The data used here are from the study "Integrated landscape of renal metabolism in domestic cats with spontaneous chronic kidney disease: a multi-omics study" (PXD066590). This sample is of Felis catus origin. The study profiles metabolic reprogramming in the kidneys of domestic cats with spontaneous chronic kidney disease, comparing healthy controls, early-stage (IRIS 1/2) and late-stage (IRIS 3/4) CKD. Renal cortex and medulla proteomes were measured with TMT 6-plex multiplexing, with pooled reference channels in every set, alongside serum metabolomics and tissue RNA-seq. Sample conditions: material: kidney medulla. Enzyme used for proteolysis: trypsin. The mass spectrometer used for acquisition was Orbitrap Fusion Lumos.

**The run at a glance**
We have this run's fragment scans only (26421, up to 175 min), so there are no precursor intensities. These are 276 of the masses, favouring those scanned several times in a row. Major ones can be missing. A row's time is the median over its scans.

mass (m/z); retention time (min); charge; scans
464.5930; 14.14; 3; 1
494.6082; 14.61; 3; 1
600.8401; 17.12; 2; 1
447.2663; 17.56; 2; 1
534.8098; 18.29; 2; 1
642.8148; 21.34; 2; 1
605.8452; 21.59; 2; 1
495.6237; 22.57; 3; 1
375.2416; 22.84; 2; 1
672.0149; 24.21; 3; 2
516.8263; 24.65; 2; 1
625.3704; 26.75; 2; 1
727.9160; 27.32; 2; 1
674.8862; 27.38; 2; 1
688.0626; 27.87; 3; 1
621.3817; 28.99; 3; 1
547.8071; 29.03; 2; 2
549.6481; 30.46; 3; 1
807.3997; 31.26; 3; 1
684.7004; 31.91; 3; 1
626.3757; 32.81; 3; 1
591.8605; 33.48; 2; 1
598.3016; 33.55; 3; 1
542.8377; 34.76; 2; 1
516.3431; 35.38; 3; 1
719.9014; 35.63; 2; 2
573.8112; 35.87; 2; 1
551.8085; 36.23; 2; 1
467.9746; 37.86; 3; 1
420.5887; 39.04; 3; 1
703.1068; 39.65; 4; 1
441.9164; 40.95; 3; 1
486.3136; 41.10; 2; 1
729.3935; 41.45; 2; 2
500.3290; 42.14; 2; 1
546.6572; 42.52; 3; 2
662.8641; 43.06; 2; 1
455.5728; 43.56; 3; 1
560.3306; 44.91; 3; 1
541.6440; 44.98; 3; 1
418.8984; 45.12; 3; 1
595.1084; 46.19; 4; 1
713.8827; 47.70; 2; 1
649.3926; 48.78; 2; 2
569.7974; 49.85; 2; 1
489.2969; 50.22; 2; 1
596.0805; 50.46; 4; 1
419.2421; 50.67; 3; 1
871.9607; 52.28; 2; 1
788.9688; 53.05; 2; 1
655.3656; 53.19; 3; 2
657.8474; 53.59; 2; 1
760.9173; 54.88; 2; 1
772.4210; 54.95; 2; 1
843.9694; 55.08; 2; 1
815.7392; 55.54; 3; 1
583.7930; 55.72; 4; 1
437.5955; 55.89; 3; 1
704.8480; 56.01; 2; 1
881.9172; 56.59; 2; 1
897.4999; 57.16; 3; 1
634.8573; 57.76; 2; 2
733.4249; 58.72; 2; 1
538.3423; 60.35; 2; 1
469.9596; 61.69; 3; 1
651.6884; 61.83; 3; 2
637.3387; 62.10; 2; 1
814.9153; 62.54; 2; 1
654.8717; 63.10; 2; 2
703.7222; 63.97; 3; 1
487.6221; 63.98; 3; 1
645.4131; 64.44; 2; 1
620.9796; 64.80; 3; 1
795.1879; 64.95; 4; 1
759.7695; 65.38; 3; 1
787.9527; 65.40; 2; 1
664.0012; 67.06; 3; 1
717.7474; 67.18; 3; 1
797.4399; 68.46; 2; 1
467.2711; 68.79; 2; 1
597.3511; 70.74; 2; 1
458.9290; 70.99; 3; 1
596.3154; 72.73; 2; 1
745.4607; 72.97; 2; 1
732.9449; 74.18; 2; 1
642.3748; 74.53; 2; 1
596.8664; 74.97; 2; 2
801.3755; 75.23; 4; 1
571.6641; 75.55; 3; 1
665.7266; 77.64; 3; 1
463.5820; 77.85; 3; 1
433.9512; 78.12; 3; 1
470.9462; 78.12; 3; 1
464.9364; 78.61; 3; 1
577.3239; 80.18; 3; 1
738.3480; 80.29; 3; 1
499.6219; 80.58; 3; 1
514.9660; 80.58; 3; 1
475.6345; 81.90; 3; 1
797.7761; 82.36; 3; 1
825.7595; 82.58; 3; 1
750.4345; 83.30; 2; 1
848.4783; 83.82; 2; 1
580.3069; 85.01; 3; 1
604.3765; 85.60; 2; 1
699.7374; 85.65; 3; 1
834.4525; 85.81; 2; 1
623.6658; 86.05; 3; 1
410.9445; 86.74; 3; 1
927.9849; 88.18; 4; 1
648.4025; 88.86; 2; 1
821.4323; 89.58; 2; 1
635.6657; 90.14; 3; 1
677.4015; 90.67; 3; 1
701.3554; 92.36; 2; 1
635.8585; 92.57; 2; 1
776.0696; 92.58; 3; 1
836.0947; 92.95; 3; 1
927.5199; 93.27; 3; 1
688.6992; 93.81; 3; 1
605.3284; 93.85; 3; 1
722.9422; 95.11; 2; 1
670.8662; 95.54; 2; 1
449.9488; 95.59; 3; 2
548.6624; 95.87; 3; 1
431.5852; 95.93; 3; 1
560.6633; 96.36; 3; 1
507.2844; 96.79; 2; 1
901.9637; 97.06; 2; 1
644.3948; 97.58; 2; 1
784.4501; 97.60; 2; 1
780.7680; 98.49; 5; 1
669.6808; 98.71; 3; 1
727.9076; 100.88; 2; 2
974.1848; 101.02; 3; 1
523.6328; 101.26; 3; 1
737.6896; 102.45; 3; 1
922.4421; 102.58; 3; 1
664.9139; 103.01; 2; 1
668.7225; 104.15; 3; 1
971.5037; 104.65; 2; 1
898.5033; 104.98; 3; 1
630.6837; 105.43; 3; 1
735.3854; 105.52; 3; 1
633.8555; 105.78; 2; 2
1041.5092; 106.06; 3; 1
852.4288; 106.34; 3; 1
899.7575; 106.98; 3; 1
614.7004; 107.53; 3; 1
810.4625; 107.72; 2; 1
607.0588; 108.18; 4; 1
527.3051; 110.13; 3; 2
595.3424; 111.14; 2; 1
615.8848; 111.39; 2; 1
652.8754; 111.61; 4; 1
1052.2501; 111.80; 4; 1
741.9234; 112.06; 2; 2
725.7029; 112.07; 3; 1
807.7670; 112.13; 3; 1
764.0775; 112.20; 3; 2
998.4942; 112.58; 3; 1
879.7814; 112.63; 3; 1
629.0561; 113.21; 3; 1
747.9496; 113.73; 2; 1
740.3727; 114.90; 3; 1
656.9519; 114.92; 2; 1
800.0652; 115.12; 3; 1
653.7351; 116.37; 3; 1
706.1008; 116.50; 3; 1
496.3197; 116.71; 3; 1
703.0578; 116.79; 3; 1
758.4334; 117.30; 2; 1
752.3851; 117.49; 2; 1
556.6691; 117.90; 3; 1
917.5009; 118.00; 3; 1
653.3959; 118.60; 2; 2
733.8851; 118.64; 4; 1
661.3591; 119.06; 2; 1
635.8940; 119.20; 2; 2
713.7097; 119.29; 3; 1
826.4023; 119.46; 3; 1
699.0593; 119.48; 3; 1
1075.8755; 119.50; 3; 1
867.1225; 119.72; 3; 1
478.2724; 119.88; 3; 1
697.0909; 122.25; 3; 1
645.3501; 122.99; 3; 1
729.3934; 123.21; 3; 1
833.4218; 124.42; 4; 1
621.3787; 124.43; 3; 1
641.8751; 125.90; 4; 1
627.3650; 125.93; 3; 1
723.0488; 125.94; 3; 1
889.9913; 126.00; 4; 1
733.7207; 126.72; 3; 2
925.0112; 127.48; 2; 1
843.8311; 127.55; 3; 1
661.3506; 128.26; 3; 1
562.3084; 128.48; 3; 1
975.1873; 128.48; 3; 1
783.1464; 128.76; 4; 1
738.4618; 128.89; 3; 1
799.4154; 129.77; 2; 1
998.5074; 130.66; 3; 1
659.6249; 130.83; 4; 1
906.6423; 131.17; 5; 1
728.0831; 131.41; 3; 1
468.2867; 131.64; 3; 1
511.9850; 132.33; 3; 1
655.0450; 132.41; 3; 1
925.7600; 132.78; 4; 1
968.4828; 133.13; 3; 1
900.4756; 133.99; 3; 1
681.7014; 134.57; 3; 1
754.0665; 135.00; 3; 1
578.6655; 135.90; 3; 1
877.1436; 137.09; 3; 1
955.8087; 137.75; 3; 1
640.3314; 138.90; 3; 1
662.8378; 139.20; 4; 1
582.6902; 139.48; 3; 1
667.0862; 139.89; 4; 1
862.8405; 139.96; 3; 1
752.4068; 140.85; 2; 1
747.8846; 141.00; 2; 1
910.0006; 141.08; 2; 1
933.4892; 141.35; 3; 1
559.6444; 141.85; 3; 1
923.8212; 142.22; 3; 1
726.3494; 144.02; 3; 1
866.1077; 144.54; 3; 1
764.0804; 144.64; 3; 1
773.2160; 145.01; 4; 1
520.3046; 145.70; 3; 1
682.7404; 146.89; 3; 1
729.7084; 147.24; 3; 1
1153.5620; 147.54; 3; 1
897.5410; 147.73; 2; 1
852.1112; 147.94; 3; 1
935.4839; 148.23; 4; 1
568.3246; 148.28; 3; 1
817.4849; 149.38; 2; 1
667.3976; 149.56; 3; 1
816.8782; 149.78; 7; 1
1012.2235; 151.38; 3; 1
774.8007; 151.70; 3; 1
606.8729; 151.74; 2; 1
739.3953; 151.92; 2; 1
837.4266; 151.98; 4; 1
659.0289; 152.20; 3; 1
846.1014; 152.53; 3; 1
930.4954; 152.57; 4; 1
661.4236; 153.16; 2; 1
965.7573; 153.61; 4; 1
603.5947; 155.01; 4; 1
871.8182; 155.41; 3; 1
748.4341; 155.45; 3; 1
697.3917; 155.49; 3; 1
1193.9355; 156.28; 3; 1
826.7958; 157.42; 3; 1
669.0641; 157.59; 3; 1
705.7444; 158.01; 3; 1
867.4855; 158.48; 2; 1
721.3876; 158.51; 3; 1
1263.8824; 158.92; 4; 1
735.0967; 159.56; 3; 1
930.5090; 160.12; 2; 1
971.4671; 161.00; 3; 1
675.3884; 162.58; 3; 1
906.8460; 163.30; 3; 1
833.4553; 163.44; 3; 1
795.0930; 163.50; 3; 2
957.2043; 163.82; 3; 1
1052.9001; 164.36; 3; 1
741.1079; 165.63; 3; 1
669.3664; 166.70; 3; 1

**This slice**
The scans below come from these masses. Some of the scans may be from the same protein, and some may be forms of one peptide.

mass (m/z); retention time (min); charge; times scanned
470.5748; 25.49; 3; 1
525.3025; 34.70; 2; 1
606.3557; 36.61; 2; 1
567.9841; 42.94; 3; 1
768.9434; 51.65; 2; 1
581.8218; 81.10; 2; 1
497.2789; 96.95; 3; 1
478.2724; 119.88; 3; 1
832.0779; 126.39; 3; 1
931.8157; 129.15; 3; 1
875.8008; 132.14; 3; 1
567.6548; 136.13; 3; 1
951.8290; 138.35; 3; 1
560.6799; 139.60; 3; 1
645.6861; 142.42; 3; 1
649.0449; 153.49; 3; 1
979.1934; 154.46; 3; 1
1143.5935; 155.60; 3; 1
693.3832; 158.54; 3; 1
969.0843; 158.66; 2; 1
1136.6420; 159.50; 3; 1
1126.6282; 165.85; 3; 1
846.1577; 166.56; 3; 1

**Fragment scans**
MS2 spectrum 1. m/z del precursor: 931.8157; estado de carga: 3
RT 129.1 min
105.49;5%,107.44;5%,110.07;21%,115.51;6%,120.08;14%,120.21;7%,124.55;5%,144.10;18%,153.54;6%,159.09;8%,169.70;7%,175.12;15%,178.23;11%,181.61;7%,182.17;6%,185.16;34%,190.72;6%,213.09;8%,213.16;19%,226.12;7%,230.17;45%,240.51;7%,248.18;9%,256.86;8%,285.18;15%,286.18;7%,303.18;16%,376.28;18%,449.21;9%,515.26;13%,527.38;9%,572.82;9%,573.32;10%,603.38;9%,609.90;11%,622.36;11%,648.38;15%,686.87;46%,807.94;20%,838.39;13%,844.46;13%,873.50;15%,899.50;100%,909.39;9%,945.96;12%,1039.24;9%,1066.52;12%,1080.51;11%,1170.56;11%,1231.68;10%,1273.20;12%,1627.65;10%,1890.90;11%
Peak labels:
686.87  b10²⁺
230.17  intact tag
110.07  imm(H)
807.94  b12²⁺
303.18  y3
175.12  y1
120.08  imm(F)
515.26  y5
838.39  y8
1080.51  y10
622.36  b9²⁺
573.32  b8²⁺ iso1
572.82  b8²⁺
Sequence: [TMT6plex]-RDVQTPFAVELEVLEGHEPDAGR, probability 90%

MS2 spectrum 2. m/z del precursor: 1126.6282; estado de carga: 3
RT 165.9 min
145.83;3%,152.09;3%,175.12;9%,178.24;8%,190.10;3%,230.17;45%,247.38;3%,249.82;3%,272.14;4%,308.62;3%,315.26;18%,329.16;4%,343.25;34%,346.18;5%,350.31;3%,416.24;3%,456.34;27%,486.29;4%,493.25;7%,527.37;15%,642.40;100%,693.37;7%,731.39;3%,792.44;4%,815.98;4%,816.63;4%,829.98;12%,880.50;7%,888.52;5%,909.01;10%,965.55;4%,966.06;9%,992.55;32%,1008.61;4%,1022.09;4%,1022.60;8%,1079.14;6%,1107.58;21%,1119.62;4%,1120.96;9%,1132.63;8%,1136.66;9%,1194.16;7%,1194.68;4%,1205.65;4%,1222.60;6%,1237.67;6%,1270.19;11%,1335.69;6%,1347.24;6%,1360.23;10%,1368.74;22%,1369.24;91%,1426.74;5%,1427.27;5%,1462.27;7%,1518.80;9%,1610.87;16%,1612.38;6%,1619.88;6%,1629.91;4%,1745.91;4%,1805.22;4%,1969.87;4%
Peak labels:
642.40  b4
230.17  intact tag
343.25  b1
992.55  y9
456.34  b2
1368.74  y24²⁺
1107.58  y10
315.26  a1
527.37  b3
829.98  b12²⁺
909.01  b14²⁺
1360.23  y24-NH3²⁺
1120.96  precursor-NH3³⁺
966.06  b15²⁺ iso1
175.12  y1
1022.60  b16²⁺ iso1
880.50  b13²⁺
493.25  y4
693.37  y6
1335.69  y12
1222.60  y11
346.18  y3
965.55  b15²⁺
792.44  y7
1205.65  y20²⁺
1022.09  b16²⁺
329.16  y3-NH3
272.14  y2-NH3
Sequence: [TMT6plex]-LLADPTGAFGK[TMT6plex]ETGLLLDDSLVSLFGNR, probability 99%

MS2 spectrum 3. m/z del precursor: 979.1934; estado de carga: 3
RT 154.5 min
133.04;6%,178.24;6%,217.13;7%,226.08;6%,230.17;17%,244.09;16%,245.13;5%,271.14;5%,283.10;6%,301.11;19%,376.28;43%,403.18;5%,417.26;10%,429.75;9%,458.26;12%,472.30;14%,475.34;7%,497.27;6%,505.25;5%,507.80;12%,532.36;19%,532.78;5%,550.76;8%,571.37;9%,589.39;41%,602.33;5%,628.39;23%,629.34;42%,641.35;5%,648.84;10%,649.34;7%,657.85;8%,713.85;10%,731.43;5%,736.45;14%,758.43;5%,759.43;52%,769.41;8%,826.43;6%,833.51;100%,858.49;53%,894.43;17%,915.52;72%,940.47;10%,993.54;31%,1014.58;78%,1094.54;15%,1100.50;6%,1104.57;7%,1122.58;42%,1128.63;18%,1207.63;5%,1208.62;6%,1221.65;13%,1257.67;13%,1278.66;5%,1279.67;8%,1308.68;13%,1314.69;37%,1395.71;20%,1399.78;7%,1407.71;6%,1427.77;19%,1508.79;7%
Peak labels:
833.51  y6
1014.58  b8
915.52  b7
858.49  b6
759.43  b5
376.28  y1
1122.58  y8
589.39  y4
1314.69  b11
993.54  y7
628.39  b4
1395.71  y11
301.11  int(NEG)
532.36  y3
1427.77  b12
1128.63  b9
230.17  intact tag
244.09  int(NE)
472.30  b2
736.45  y5
1308.68  y10
1221.65  y9
1257.67  b10
417.26  y6²⁺
571.37  b3
1399.78  a12
1508.79  y12
217.13  int(PF-CO)
1104.57  y8-H2O
475.34  y2
283.10  int(NEG-H2O)
497.27  y7²⁺
226.08  int(NE-H2O)
133.04  imm(C(cam))
731.43  a5
602.33  y9-H2O²⁺
403.18  int(SSVE)
245.13  int(PF)
271.14  int(GVN)
Sequence: [TMT6plex]-LEVGMVGVNEGLISSVEC[Carbamidomethyl]PFGGVK[TMT6plex], probability 99%

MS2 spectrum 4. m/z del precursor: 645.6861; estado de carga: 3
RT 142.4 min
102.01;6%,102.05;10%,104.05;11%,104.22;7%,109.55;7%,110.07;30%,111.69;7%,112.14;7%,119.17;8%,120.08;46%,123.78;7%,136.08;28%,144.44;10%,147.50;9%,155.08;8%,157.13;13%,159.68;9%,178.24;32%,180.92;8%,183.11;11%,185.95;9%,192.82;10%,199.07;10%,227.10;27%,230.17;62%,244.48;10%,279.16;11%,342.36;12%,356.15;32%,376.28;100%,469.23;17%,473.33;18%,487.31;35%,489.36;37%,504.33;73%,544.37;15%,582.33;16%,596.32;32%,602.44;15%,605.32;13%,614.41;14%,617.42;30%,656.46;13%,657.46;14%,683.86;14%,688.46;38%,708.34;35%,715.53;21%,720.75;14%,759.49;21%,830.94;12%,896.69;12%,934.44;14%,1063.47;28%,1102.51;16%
Peak labels:
376.28  y1
504.33  y2
230.17  intact tag
688.46  y4
487.31  y2-NH3
708.34  b6
356.15  int(PEE)
617.42  y3
1063.47  b9
136.08  imm(Y)
759.49  y5
469.23  int(LPEE)
934.44  b8
102.05  imm(E)
Sequence: TGLC[Carbamidomethyl]YLPEELAALQK[TMT6plex], probability 99%

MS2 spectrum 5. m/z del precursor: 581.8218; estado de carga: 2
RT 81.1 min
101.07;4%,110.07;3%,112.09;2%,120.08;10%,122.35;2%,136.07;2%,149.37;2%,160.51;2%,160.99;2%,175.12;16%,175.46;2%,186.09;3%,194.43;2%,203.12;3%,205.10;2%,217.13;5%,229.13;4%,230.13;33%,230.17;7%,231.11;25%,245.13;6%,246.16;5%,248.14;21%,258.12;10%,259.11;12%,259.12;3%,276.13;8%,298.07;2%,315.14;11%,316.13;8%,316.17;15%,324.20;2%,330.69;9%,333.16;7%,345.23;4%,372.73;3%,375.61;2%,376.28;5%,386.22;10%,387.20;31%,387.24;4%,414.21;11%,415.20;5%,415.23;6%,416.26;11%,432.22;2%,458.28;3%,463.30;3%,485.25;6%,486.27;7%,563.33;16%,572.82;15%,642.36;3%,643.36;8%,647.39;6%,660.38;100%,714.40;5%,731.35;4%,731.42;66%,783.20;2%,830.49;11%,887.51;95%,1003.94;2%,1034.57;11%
Peak labels:
660.38  y6
887.51  y9
731.42  y7
387.20  int(APFA)
248.14  a2
175.12  y1
563.33  y5
572.82  precursor-H2O²⁺
316.17  int(APF)
259.11  b2-NH3
1034.57  y10
830.49  y8
416.26  y4
315.14  b3-H2O
414.21  b4-H2O
258.12  b2-H2O
120.08  imm(F)
330.69  y6²⁺
316.13  b3-NH3
276.13  b2
643.36  y6-NH3
333.16  b3
486.27  int(PFAVA)
485.25  b5-H2O
415.23  int(VAPF)
245.13  int(PF)
415.20  b4-NH3
217.13  int(PF-CO)
246.16  y2
714.40  y7-NH3
101.07  a1
229.13  y2-NH3
345.23  y3
205.10  int(FG)
432.22  b4
112.09  imm(R-NH3)
Sequence: QFGVAPFAVAR, probability 99%

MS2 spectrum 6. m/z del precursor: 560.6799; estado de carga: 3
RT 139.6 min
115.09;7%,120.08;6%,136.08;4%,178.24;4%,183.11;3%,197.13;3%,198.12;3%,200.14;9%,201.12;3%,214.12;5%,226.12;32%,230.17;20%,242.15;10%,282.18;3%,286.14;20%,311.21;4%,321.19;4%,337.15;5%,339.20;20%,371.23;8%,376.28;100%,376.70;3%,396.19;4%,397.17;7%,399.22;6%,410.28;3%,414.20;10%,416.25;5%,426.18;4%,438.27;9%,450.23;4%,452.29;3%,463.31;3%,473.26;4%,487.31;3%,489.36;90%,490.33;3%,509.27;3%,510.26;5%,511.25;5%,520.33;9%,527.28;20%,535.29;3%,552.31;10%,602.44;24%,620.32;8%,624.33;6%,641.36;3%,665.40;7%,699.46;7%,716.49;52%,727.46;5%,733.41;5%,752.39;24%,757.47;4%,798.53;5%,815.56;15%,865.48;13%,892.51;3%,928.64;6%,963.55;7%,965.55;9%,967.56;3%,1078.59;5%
Peak labels:
376.28  y1
489.36  y2
716.49  y4
226.12  int(QP)
752.39  b7
602.44  y3
527.28  b5
286.14  b3
230.17  intact tag
339.20  int(LQP)
815.56  y5
865.48  b8
552.31  int(PQIVN)
242.15  int(LQ)
414.20  int(GDLQ)
438.27  int(PQIV)
371.23  a4
699.46  y4-NH3
665.40  int(PQIVNL)
624.33  b6
399.22  b4
928.64  y6
510.26  b5-NH3
798.53  y5-NH3
1078.59  b10
214.12  int(VN)
509.27  b5-H2O
198.12  int(QP-CO)
Sequence: IGDLQPQIVNLLK[TMT6plex], probability 99%

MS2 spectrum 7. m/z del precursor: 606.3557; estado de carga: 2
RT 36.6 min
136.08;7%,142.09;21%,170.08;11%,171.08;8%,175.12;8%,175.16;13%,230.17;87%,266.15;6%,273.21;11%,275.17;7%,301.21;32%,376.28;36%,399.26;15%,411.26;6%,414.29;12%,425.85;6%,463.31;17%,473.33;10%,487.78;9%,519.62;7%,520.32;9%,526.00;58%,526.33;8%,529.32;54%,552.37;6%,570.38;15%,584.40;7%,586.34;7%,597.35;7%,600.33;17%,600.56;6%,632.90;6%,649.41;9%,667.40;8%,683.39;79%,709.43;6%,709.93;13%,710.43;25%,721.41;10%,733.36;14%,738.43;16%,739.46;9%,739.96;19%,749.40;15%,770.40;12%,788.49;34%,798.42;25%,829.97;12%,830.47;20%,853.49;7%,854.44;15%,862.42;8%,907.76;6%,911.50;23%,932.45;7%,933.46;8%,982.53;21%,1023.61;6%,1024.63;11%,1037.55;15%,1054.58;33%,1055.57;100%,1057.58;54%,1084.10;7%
Peak labels:
230.17  intact tag
683.39  y4
529.32  b3
376.28  y1
301.21  b1
798.42  y5
911.50  y6
463.31  y2
749.40  b5
414.29  b2
273.21  a1
721.41  a5
597.35  precursor-H2O²⁺
136.08  imm(Y)
586.34  b4
Sequence: [TMT6plex]-ALDGYSK[TMT6plex], probability 99%

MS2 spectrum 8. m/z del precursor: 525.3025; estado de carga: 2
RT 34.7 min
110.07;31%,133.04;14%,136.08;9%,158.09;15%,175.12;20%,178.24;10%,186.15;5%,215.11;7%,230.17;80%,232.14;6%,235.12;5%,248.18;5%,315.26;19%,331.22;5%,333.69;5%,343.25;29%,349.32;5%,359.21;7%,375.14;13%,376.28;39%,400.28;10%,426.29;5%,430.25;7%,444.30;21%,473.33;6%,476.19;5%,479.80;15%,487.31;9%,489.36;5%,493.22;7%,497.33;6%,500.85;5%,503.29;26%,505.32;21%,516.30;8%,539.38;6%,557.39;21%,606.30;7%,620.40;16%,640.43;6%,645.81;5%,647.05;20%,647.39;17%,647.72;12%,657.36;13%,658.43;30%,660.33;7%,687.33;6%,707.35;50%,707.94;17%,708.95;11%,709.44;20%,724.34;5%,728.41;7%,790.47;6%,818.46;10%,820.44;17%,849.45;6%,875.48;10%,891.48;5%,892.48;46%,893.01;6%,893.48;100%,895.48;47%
Peak labels:
230.17  intact tag
707.35  y6
658.43  b4
343.25  b1
557.39  b3
444.30  b2
175.12  y1
315.26  a1
158.09  y1-NH3
133.04  imm(C(cam))
375.14  y3-NH3
875.48  b6
818.46  b5
516.30  precursor-H2O²⁺
493.22  y4
606.30  y5
215.11  y2-NH3
539.38  b3-H2O
790.47  a5
640.43  b4-H2O
232.14  y2
476.19  y4-NH3
426.29  b2-H2O
Sequence: [TMT6plex]-ITLTC[Carbamidomethyl]GR, probability 99%

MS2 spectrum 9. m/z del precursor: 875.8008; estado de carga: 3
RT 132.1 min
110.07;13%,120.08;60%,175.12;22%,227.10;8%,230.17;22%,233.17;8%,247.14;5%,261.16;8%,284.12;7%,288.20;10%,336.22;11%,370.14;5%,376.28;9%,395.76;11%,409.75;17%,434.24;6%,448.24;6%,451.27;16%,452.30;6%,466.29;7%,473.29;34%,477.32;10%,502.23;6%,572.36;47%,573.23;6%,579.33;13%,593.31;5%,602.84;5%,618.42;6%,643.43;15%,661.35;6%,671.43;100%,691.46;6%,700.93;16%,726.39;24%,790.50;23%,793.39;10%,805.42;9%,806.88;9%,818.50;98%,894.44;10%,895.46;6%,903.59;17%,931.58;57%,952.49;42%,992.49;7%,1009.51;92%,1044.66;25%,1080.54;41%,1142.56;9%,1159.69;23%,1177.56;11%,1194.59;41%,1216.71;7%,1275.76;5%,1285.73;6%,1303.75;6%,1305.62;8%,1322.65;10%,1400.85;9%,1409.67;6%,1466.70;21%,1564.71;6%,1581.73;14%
Peak labels:
671.43  b4
818.50  b5
1009.51  y8
120.08  imm(F)
931.58  b6
572.36  b3
952.49  y7
1194.59  y10
1080.54  y9
473.29  b2
1044.66  b7
726.39  y5
1159.69  b8
790.50  a5
175.12  y1
230.17  intact tag
1466.70  y13
409.75  b5²⁺
903.59  a6
451.27  y3
643.43  a4
1581.73  y14
579.33  y4
336.22  b4²⁺
1177.56  y10-NH3
1322.65  y11
288.20  y2
1305.62  y11-NH3
227.10  int(PE)
233.17  int(FL-CO)
261.16  int(FL)
466.29  b6²⁺
1216.71  b9
284.12  int(GPE)
992.49  y8-NH3
1564.71  y14-NH3
1285.73  b10-H2O
1409.67  y12
434.24  y3-NH3
502.23  int(PEFQ)
1303.75  b10
247.14  int(VF)
Sequence: K[TMT6plex]DVVFLIDGSQNAGPEFQYIR, probability 99%

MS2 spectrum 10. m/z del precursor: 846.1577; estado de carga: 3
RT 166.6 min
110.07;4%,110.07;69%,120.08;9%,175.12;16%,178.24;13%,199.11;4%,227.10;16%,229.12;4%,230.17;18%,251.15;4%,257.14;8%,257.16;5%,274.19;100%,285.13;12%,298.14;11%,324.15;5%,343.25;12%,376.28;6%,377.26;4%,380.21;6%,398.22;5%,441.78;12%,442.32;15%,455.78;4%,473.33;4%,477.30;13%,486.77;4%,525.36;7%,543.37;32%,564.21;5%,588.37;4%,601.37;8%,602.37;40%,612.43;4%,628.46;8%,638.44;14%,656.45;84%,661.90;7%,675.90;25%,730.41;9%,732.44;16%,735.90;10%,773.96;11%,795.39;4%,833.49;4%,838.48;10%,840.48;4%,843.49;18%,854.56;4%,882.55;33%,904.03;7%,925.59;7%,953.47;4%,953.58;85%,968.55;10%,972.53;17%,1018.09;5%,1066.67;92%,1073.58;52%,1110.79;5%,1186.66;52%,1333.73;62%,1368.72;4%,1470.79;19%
Peak labels:
274.19  y2
1066.67  b8
953.58  b7
656.45  b4
110.07  imm(H)
1333.73  y11
1073.58  y9
1186.66  y10
602.37  b9²⁺
882.55  b6
543.37  b3
675.90  b10²⁺
1470.79  y12
843.49  y7
230.17  intact tag
972.53  y8
175.12  y1
227.10  int(PE)
732.44  b11²⁺
442.32  b2
638.44  b4-H2O
343.25  b1
285.13  int(HF)
773.96  b12-H2O²⁺
298.14  int(PEA)
838.48  b13-H2O²⁺
735.90  y12²⁺
968.55  b15²⁺
730.41  y6
120.08  imm(F)
601.37  y5
628.46  a4
257.14  int(HF-CO)
925.59  a7
904.03  b14²⁺
525.36  b3-H2O
398.22  int(IHF)
1018.09  b16²⁺
257.16  y2-NH3
251.15  int(IH)
854.56  a6
486.77  y8²⁺
840.48  precursor-NH3³⁺
229.12  int(EV)
199.11  int(PE-CO)
Sequence: [TMT6plex]-LVTLPEAIHFLTEIEVLDVR, probability 99%

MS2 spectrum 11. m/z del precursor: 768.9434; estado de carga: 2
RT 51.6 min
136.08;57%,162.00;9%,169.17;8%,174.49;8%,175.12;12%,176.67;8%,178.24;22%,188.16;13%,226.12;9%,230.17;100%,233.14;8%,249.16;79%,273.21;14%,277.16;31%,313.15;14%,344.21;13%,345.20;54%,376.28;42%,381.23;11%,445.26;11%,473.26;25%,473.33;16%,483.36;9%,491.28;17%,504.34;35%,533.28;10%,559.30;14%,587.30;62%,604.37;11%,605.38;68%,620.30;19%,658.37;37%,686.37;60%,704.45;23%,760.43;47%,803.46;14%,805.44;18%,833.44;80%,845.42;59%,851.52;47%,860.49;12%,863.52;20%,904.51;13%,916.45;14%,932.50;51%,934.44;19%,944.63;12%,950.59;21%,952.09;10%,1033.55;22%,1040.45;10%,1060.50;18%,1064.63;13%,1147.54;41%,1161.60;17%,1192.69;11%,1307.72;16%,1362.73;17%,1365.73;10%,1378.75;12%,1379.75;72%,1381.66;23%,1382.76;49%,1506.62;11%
Peak labels:
230.17  intact tag
833.44  b5
605.38  y3
587.30  b3
686.37  b4
345.20  b1
932.50  b6
760.43  precursor-NH3²⁺
851.52  y5
376.28  y1
658.37  a4
504.34  y2
473.26  b2
704.45  y4
1033.55  b7
950.59  y6
805.44  a5
1161.60  b8
559.30  a3
1064.63  y7
904.51  a6
344.21  y4-NH3²⁺
445.26  a2
1192.69  y8
Sequence: [TMT6plex]-DQNVFVTQK[TMT6plex], probability 99%
Further peaks fit a co-eluting peptide: [TMT6plex]-NFIAQGPYENR (2+), giving y1 175.12, b2 491.28, b3 604.37, b5 803.46, b6 860.49, y8 934.44

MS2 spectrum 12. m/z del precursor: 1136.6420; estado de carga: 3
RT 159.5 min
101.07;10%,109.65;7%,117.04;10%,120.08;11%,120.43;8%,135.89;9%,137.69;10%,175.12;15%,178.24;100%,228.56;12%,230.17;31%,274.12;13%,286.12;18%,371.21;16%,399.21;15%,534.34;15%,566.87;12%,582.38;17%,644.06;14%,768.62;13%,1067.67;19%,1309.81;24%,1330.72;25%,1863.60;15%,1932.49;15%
Peak labels:
230.17  intact tag
1330.72  b12
1309.81  y9
1067.67  y7
286.12  int(PMG)
582.38  b4
371.21  int(LWA)
399.21  int(PMGL)
534.34  y7²⁺
175.12  y1
120.08  imm(F)
Sequence: [TMT6plex]-APALGGSFTGLEPMGLLWALEPEK[TMT6plex]PLVR, probability 60%

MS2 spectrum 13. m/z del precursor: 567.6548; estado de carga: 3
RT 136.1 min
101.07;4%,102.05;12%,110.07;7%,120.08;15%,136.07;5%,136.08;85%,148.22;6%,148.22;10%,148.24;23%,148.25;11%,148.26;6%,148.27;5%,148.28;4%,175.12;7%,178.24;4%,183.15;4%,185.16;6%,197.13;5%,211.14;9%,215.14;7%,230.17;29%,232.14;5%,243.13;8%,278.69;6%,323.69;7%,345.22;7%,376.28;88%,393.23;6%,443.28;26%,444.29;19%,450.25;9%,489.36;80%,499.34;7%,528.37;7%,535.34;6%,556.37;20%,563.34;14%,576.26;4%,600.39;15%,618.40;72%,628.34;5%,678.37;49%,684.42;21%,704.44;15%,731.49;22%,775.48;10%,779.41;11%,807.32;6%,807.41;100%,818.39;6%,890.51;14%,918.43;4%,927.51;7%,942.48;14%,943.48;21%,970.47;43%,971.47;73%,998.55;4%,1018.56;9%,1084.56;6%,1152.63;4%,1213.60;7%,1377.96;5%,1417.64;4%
Peak labels:
807.41  b5
376.28  y1
136.08  imm(Y)
489.36  y2
618.40  y3
678.37  b4
970.47  b6
230.17  intact tag
731.49  y4
600.39  y3-H2O
563.34  b3
942.48  a6
102.05  imm(E)
779.41  a5
450.25  b2
243.13  int(LE)
215.14  int(LE-CO)
535.34  a3
393.23  b1
Sequence: [TMT6plex]-YGIDEYLELK[TMT6plex], probability 99%

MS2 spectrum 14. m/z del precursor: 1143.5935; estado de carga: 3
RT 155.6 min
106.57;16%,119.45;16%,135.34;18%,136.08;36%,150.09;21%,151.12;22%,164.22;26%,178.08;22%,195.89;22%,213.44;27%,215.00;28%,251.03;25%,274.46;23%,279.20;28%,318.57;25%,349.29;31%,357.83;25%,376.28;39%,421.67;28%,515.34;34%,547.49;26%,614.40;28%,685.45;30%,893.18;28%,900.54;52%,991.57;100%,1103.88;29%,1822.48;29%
Peak labels:
991.57  y6
900.54  b7
376.28  y1
136.08  imm(Y)
515.34  b3
685.45  b5
614.40  b4
Sequence: [TMT6plex]-VSVVANTPSGPVEAFDFAEYQPELFEK[TMT6plex], probability 60%

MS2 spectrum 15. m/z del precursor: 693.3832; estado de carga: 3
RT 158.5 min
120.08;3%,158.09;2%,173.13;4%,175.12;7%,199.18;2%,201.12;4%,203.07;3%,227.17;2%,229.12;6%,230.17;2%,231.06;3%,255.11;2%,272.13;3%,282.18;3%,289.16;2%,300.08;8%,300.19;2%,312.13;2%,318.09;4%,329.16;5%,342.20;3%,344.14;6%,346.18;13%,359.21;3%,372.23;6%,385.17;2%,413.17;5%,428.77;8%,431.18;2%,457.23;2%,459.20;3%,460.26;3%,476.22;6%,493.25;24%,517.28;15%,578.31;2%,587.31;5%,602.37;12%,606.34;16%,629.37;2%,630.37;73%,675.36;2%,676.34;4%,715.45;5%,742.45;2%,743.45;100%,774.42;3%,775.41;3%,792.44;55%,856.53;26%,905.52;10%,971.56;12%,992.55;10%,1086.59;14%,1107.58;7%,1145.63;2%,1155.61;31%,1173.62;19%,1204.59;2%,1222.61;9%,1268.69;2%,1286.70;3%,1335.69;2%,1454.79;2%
Against scan 2, this peptide measures about 1299.74 Da lighter. The peaks in common include scan 2's y1, y3, y4, y7, y9, y10, y11 and y12.
Peak labels:
743.45  b5
630.37  b4
792.44  y7
1155.61  b9-H2O
856.53  b6
493.25  y4
1173.62  b9
606.34  y5
517.28  b3
1086.59  b8
346.18  y3
971.56  b7
602.37  a4
905.52  y8
992.55  y9
1222.61  y11
300.08  int(DDS-H2O)
175.12  y1
1107.58  y10
344.14  int(LDD)
476.22  y4-NH3
229.12  int(LD)
715.45  a5
329.16  y3-NH3
318.09  int(DDS)
201.12  int(SL)
173.13  int(SL-CO)
676.34  y6-NH3
1286.70  b10
359.21  b1
342.20  int(LLD)
272.13  y2-NH3
282.18  int(SLV-H2O)
460.26  b2
231.06  int(DD)
203.07  int(DS)
120.08  imm(F)
774.42  y7-H2O
775.41  y7-NH3
1268.69  b10-H2O
675.36  y6-H2O
457.23  int(LLDD)
289.16  y2
227.17  int(LL)
431.18  int(LDDS)
158.09  y1-NH3
1204.59  y11-H2O
199.18  int(LL-CO)
1454.79  b12-H2O
1145.63  a9
230.17  intact tag
1335.69  y12
300.19  int(SLV)
Sequence: [TMT6plex]-ETGLLLDDSLVSLFGNR, probability 99%

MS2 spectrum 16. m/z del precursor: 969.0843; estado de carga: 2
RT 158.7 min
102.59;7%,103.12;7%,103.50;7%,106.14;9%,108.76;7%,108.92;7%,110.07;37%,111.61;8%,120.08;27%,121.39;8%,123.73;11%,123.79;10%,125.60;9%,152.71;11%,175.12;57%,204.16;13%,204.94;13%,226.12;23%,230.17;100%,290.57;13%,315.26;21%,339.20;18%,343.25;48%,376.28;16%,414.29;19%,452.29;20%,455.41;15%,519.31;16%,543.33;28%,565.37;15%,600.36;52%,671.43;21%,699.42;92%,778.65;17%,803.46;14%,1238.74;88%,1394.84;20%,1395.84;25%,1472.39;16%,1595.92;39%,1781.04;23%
Peak labels:
230.17  intact tag
699.42  b5
1238.74  y11
175.12  y1
600.36  b4
343.25  b1
543.33  b3
1395.84  y13 iso1
226.12  int(PQ)
671.43  a5
315.26  a1
1394.84  y13
452.29  int(PQLL)
414.29  b2
339.20  int(PQL)
565.37  int(PQLLI)
Sequence: [TMT6plex]-IAEGVPQLLIVLTADR, probability 90%

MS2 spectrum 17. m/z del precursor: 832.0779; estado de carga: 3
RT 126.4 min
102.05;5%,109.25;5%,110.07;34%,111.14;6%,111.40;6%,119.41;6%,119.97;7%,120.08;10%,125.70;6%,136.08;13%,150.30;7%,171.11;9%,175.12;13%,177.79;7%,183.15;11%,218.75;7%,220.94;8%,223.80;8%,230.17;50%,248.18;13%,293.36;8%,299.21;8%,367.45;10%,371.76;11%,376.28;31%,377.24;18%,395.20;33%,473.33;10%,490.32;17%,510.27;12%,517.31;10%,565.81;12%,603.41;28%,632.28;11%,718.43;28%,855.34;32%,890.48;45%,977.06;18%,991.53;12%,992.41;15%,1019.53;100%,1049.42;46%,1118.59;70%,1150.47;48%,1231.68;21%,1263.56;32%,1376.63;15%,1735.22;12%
Peak labels:
1019.53  b7
1118.59  b8
230.17  intact tag
1150.47  y10
1049.42  y9
890.48  b6
110.07  imm(H)
395.20  y3
855.34  y7
1263.56  y11
603.41  b3
718.43  b4
1231.68  b9
377.24  b1
490.32  b2
1376.63  y12
136.08  imm(Y)
175.12  y1
991.53  a7
632.28  y11²⁺
120.08  imm(F)
102.05  imm(E)
Sequence: [TMT6plex]-FLLDGDEVIITGHC[Carbamidomethyl]QGDGYR, probability 99%

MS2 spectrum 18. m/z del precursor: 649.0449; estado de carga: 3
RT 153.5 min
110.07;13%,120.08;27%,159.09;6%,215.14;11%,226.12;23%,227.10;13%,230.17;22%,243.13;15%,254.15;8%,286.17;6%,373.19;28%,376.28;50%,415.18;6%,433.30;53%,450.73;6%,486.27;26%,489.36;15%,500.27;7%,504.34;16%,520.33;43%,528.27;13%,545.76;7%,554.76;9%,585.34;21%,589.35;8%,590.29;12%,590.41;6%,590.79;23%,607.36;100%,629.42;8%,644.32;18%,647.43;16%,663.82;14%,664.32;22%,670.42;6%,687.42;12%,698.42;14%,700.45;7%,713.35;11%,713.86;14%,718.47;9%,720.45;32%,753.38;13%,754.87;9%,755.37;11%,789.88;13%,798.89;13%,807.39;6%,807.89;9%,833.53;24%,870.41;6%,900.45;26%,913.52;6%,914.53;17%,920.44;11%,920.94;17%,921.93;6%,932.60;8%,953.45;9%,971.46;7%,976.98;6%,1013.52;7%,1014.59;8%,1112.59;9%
Peak labels:
607.36  y4
433.30  y2
376.28  y1
520.33  y3
720.45  y5
373.19  int(PQF)
120.08  imm(F)
900.45  b8
486.27  int(PQFL)
833.53  y6
226.12  int(PQ)
230.17  intact tag
585.34  int(PQFLV)
243.13  b2
698.42  int(PQFLVL)
528.27  b5
753.38  b7
215.14  a2
1112.59  b10
932.60  y7
589.35  y4-H2O
254.15  int(GVP)
500.27  a5
415.18  int(EEGV)
Sequence: IEEGVPQFLVLISSGK[TMT6plex], probability 99%

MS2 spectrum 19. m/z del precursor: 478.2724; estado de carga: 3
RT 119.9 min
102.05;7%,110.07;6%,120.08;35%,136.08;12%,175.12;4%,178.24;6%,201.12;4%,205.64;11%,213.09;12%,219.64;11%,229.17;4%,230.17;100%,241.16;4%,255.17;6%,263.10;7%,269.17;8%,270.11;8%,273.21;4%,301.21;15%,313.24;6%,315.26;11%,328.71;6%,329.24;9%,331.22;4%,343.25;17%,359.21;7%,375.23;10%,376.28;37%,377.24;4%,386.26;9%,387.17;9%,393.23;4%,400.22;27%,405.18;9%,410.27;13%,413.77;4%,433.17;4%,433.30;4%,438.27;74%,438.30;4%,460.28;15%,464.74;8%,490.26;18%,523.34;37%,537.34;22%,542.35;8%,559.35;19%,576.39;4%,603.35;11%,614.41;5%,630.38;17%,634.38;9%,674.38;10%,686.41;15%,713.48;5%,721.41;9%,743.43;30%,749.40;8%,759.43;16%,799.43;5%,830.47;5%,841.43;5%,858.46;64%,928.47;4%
Peak labels:
230.17  intact tag
559.35  b3
490.26  y4
630.38  b4
759.43  b5
460.28  b2
603.35  y5
375.23  y3
674.38  y6
329.24  b1
102.05  imm(E)
830.47  b6
175.12  y1
Sequence: [TMT6plex]-VMVAEALDISR, probability 99%

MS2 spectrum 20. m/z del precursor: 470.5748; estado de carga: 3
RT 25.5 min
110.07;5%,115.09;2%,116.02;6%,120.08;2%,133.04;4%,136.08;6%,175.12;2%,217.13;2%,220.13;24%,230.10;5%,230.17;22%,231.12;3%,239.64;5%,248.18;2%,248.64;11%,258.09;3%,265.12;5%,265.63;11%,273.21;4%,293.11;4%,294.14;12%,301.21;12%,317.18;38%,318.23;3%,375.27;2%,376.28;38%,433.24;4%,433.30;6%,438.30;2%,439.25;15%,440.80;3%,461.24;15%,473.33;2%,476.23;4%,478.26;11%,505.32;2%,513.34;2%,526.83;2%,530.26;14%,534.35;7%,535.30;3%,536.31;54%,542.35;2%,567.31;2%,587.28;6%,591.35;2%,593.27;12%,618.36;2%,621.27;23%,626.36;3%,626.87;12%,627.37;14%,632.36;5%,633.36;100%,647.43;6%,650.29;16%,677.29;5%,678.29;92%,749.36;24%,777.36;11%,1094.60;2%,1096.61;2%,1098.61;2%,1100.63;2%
Peak labels:
633.36  y3
678.29  b4
536.31  y2
317.18  y3²⁺
376.28  y1
749.36  a5
621.27  b3
230.17  intact tag
650.29  a4
461.24  b2
593.27  a3
301.21  b1
777.36  b5
230.10  int(PC[Carbamidomethyl]-CO)
133.04  imm(C(cam))
433.24  a2
273.21  a1
258.09  int(PC[Carbamidomethyl])
Sequence: [TMT6plex]-AC[Carbamidomethyl]C[Carbamidomethyl]GVPC[Carbamidomethyl]K[TMT6plex], probability 99%

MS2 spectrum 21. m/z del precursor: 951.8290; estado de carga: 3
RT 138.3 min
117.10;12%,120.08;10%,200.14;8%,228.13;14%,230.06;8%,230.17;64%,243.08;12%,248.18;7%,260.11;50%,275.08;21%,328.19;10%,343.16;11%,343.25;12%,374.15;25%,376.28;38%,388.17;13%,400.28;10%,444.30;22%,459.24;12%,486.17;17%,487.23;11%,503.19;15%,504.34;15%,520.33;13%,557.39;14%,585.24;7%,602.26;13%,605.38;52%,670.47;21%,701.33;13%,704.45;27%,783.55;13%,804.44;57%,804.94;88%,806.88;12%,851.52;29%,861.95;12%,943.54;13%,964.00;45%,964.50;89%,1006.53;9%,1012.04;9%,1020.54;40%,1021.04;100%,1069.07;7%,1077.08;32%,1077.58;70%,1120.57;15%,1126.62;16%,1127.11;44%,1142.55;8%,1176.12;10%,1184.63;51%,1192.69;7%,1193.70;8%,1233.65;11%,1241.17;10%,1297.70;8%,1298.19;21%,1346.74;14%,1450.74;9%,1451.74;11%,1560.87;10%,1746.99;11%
Against scan 11, this peptide measures about 1316.59 Da heavier. Shared peaks include that scan's y1, y2, y3, y4, y5 and y8.
Peak labels:
964.50  y15²⁺ iso1
804.94  y12²⁺ iso1
1077.58  y17²⁺ iso1
230.17  intact tag
804.44  y12²⁺
605.38  y3
260.11  b2
964.00  y15²⁺
1020.54  y16²⁺
376.28  y1
1077.08  y17²⁺
851.52  y5
704.45  y4
374.15  b3
1298.19  y21²⁺ iso1
1126.62  y18²⁺
503.19  int(C[Carbamidomethyl]NLD)
504.34  y2
388.17  int(C[Carbamidomethyl]NL)
602.26  b5
701.33  b6
861.95  y13²⁺
459.24  a4
487.23  b4
343.16  int(NLD)
120.08  imm(F)
328.19  int(LDV)
1012.04  y16-NH3²⁺
1193.70  y8 iso1
1297.70  y21²⁺
585.24  b5-NH3
1192.69  y8
Sequence: VC[Carbamidomethyl]NLDVILGFDGSRDQNVFVTQK[TMT6plex], probability 99%

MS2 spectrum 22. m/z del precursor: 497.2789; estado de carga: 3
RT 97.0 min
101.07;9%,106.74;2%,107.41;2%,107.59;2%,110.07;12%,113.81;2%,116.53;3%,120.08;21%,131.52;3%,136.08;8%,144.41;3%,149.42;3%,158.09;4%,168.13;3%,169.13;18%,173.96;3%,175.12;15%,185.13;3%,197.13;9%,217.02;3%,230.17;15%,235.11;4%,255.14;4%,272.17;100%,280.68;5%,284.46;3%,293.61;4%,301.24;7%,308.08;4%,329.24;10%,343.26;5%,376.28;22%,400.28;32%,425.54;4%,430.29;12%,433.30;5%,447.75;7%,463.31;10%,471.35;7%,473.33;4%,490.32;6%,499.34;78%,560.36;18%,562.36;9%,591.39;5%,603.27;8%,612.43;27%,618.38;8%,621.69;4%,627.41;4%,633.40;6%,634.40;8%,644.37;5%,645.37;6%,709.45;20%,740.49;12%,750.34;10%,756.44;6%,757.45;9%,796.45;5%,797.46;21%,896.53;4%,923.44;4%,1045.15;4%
Peak labels:
272.17  y2
499.34  b3
400.28  b2
612.43  b4
120.08  imm(F)
230.17  intact tag
175.12  y1
740.49  b5
750.34  y6
329.24  b1
101.07  imm(Q)
603.27  y5
301.24  a1
471.35  a3
235.11  int(FS)
255.14  y2-NH3
158.09  y1-NH3
Sequence: [TMT6plex]-VAVIQFSEDPR, probability 99%

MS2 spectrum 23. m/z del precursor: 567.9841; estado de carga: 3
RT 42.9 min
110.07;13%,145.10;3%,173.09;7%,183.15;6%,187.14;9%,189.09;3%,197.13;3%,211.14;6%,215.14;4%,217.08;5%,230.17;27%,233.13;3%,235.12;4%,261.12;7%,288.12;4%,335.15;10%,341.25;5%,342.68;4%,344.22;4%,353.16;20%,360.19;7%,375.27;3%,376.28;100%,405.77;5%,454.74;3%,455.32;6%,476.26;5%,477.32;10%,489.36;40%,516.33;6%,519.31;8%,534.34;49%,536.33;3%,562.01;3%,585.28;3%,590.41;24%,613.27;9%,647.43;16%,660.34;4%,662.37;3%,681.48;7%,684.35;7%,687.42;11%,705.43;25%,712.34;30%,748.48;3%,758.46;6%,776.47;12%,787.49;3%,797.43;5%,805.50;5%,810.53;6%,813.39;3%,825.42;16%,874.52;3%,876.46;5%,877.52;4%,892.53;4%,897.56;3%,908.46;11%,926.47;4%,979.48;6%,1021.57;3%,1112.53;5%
Peak labels:
376.28  y1
489.36  y2
712.34  b6
230.17  intact tag
705.43  y4
590.41  y3
353.16  b3
825.42  b7
110.07  imm(H)
776.47  y5
687.42  y4-H2O
908.46  b8-H2O
335.15  b3-H2O
613.27  b5
187.14  int(LT-CO)
261.12  int(PY)
360.19  int(PYV)
173.09  int(TA)
684.35  a6
758.46  y5-H2O
1112.53  b10
217.08  int(DT)
797.43  a7
215.14  int(LT)
235.12  int(HP)
288.12  int(TAD)
877.52  y6
344.22  y4-H2O²⁺
926.47  b8
145.10  int(TA-CO)
197.13  int(LT-H2O)
585.28  a5
454.74  b8-H2O²⁺
233.13  int(PY-CO)
536.33  y8-H2O²⁺
189.09  int(DT-CO)
Sequence: SQHPYVLTADTLK[TMT6plex], probability 99%

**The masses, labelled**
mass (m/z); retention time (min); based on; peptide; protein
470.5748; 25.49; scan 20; [TMT6plex]-AC[Carbamidomethyl]C[Carbamidomethyl]GVPC[Carbamidomethyl]K[TMT6plex]; COL6A3
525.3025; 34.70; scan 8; [TMT6plex]-ITLTC[Carbamidomethyl]GR; ARCN1
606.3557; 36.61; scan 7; [TMT6plex]-ALDGYSK[TMT6plex]; AP2A2
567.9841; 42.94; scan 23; SQHPYVLTADTLK[TMT6plex]; COL6A3
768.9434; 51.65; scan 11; [TMT6plex]-DQNVFVTQK[TMT6plex]; COL6A3
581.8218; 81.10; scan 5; QFGVAPFAVAR; COL6A3
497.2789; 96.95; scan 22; [TMT6plex]-VAVIQFSEDPR; COL6A3
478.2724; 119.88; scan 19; [TMT6plex]-VMVAEALDISR; SUCLG2
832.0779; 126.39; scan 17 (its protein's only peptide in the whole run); [TMT6plex]-FLLDGDEVIITGHC[Carbamidomethyl]QGDGYR; FAH (rests on one peptide)
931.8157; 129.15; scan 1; [TMT6plex]-RDVQTPFAVELEVLEGHEPDAGR; Acyl-CoA thioesterase 2 (A0ABI8A1C5)
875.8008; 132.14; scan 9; K[TMT6plex]DVVFLIDGSQNAGPEFQYIR; COL6A3
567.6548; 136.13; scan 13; [TMT6plex]-YGIDEYLELK[TMT6plex]; ALDH5A1
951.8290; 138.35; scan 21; VC[Carbamidomethyl]NLDVILGFDGSRDQNVFVTQK[TMT6plex]; COL6A3
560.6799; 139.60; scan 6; IGDLQPQIVNLLK[TMT6plex]; COL6A3
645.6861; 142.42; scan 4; TGLC[Carbamidomethyl]YLPEELAALQK[TMT6plex]; FLII
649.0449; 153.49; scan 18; IEEGVPQFLVLISSGK[TMT6plex]; COL6A3
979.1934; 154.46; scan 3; [TMT6plex]-LEVGMVGVNEGLISSVEC[Carbamidomethyl]PFGGVK[TMT6plex]; ALDH5A1
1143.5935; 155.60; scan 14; [TMT6plex]-VSVVANTPSGPVEAFDFAEYQPELFEK[TMT6plex] (uncertain); COL6A3, if the peptide is right
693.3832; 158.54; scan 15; [TMT6plex]-ETGLLLDDSLVSLFGNR; Peroxiredoxin-5 (A0ABI7YRC6)
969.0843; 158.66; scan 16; [TMT6plex]-IAEGVPQLLIVLTADR; COL6A3
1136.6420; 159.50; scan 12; [TMT6plex]-APALGGSFTGLEPMGLLWALEPEK[TMT6plex]PLVR (uncertain); Acyl-CoA thioesterase 2 (A0ABI8A1C5), if the peptide is right
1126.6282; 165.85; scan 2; [TMT6plex]-LLADPTGAFGK[TMT6plex]ETGLLLDDSLVSLFGNR; Peroxiredoxin-5 (A0ABI7YRC6)
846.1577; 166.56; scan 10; [TMT6plex]-LVTLPEAIHFLTEIEVLDVR; FLII

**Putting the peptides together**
- Scans 2 and 15: 2 peptides of Peroxiredoxin-5 (A0ABI7YRC6). These scans cover residues 95-122 of its 160 residues.
- Scans 3 and 13: 2 peptides of Succinate-semialdehyde dehydrogenase (ALDH5A1, A0ABI7ZDB1). These scans cover residues 473-496 and 507-516 of its 523 residues.
- Scans 4 and 10: 2 peptides of FLII actin remodeling protein (FLII, A0ABI8AFV7). These scans cover residues 43-57 and 328-347 of its 1276 residues.
- Scans 5, 6, 9, 11, 16, 18, 20, 21, 22 and 23: 10 peptides of Collagen type VI alpha 3 chain (COL6A3, A0ABI7X184). These scans cover residues 796-808, 922-937, 1026-1046, 1065-1075, 1126-1141, 1155-1165, 1628-1650, 1713-1725 and 1822-1829 of its 2972 residues. Scan 14 may belong here too.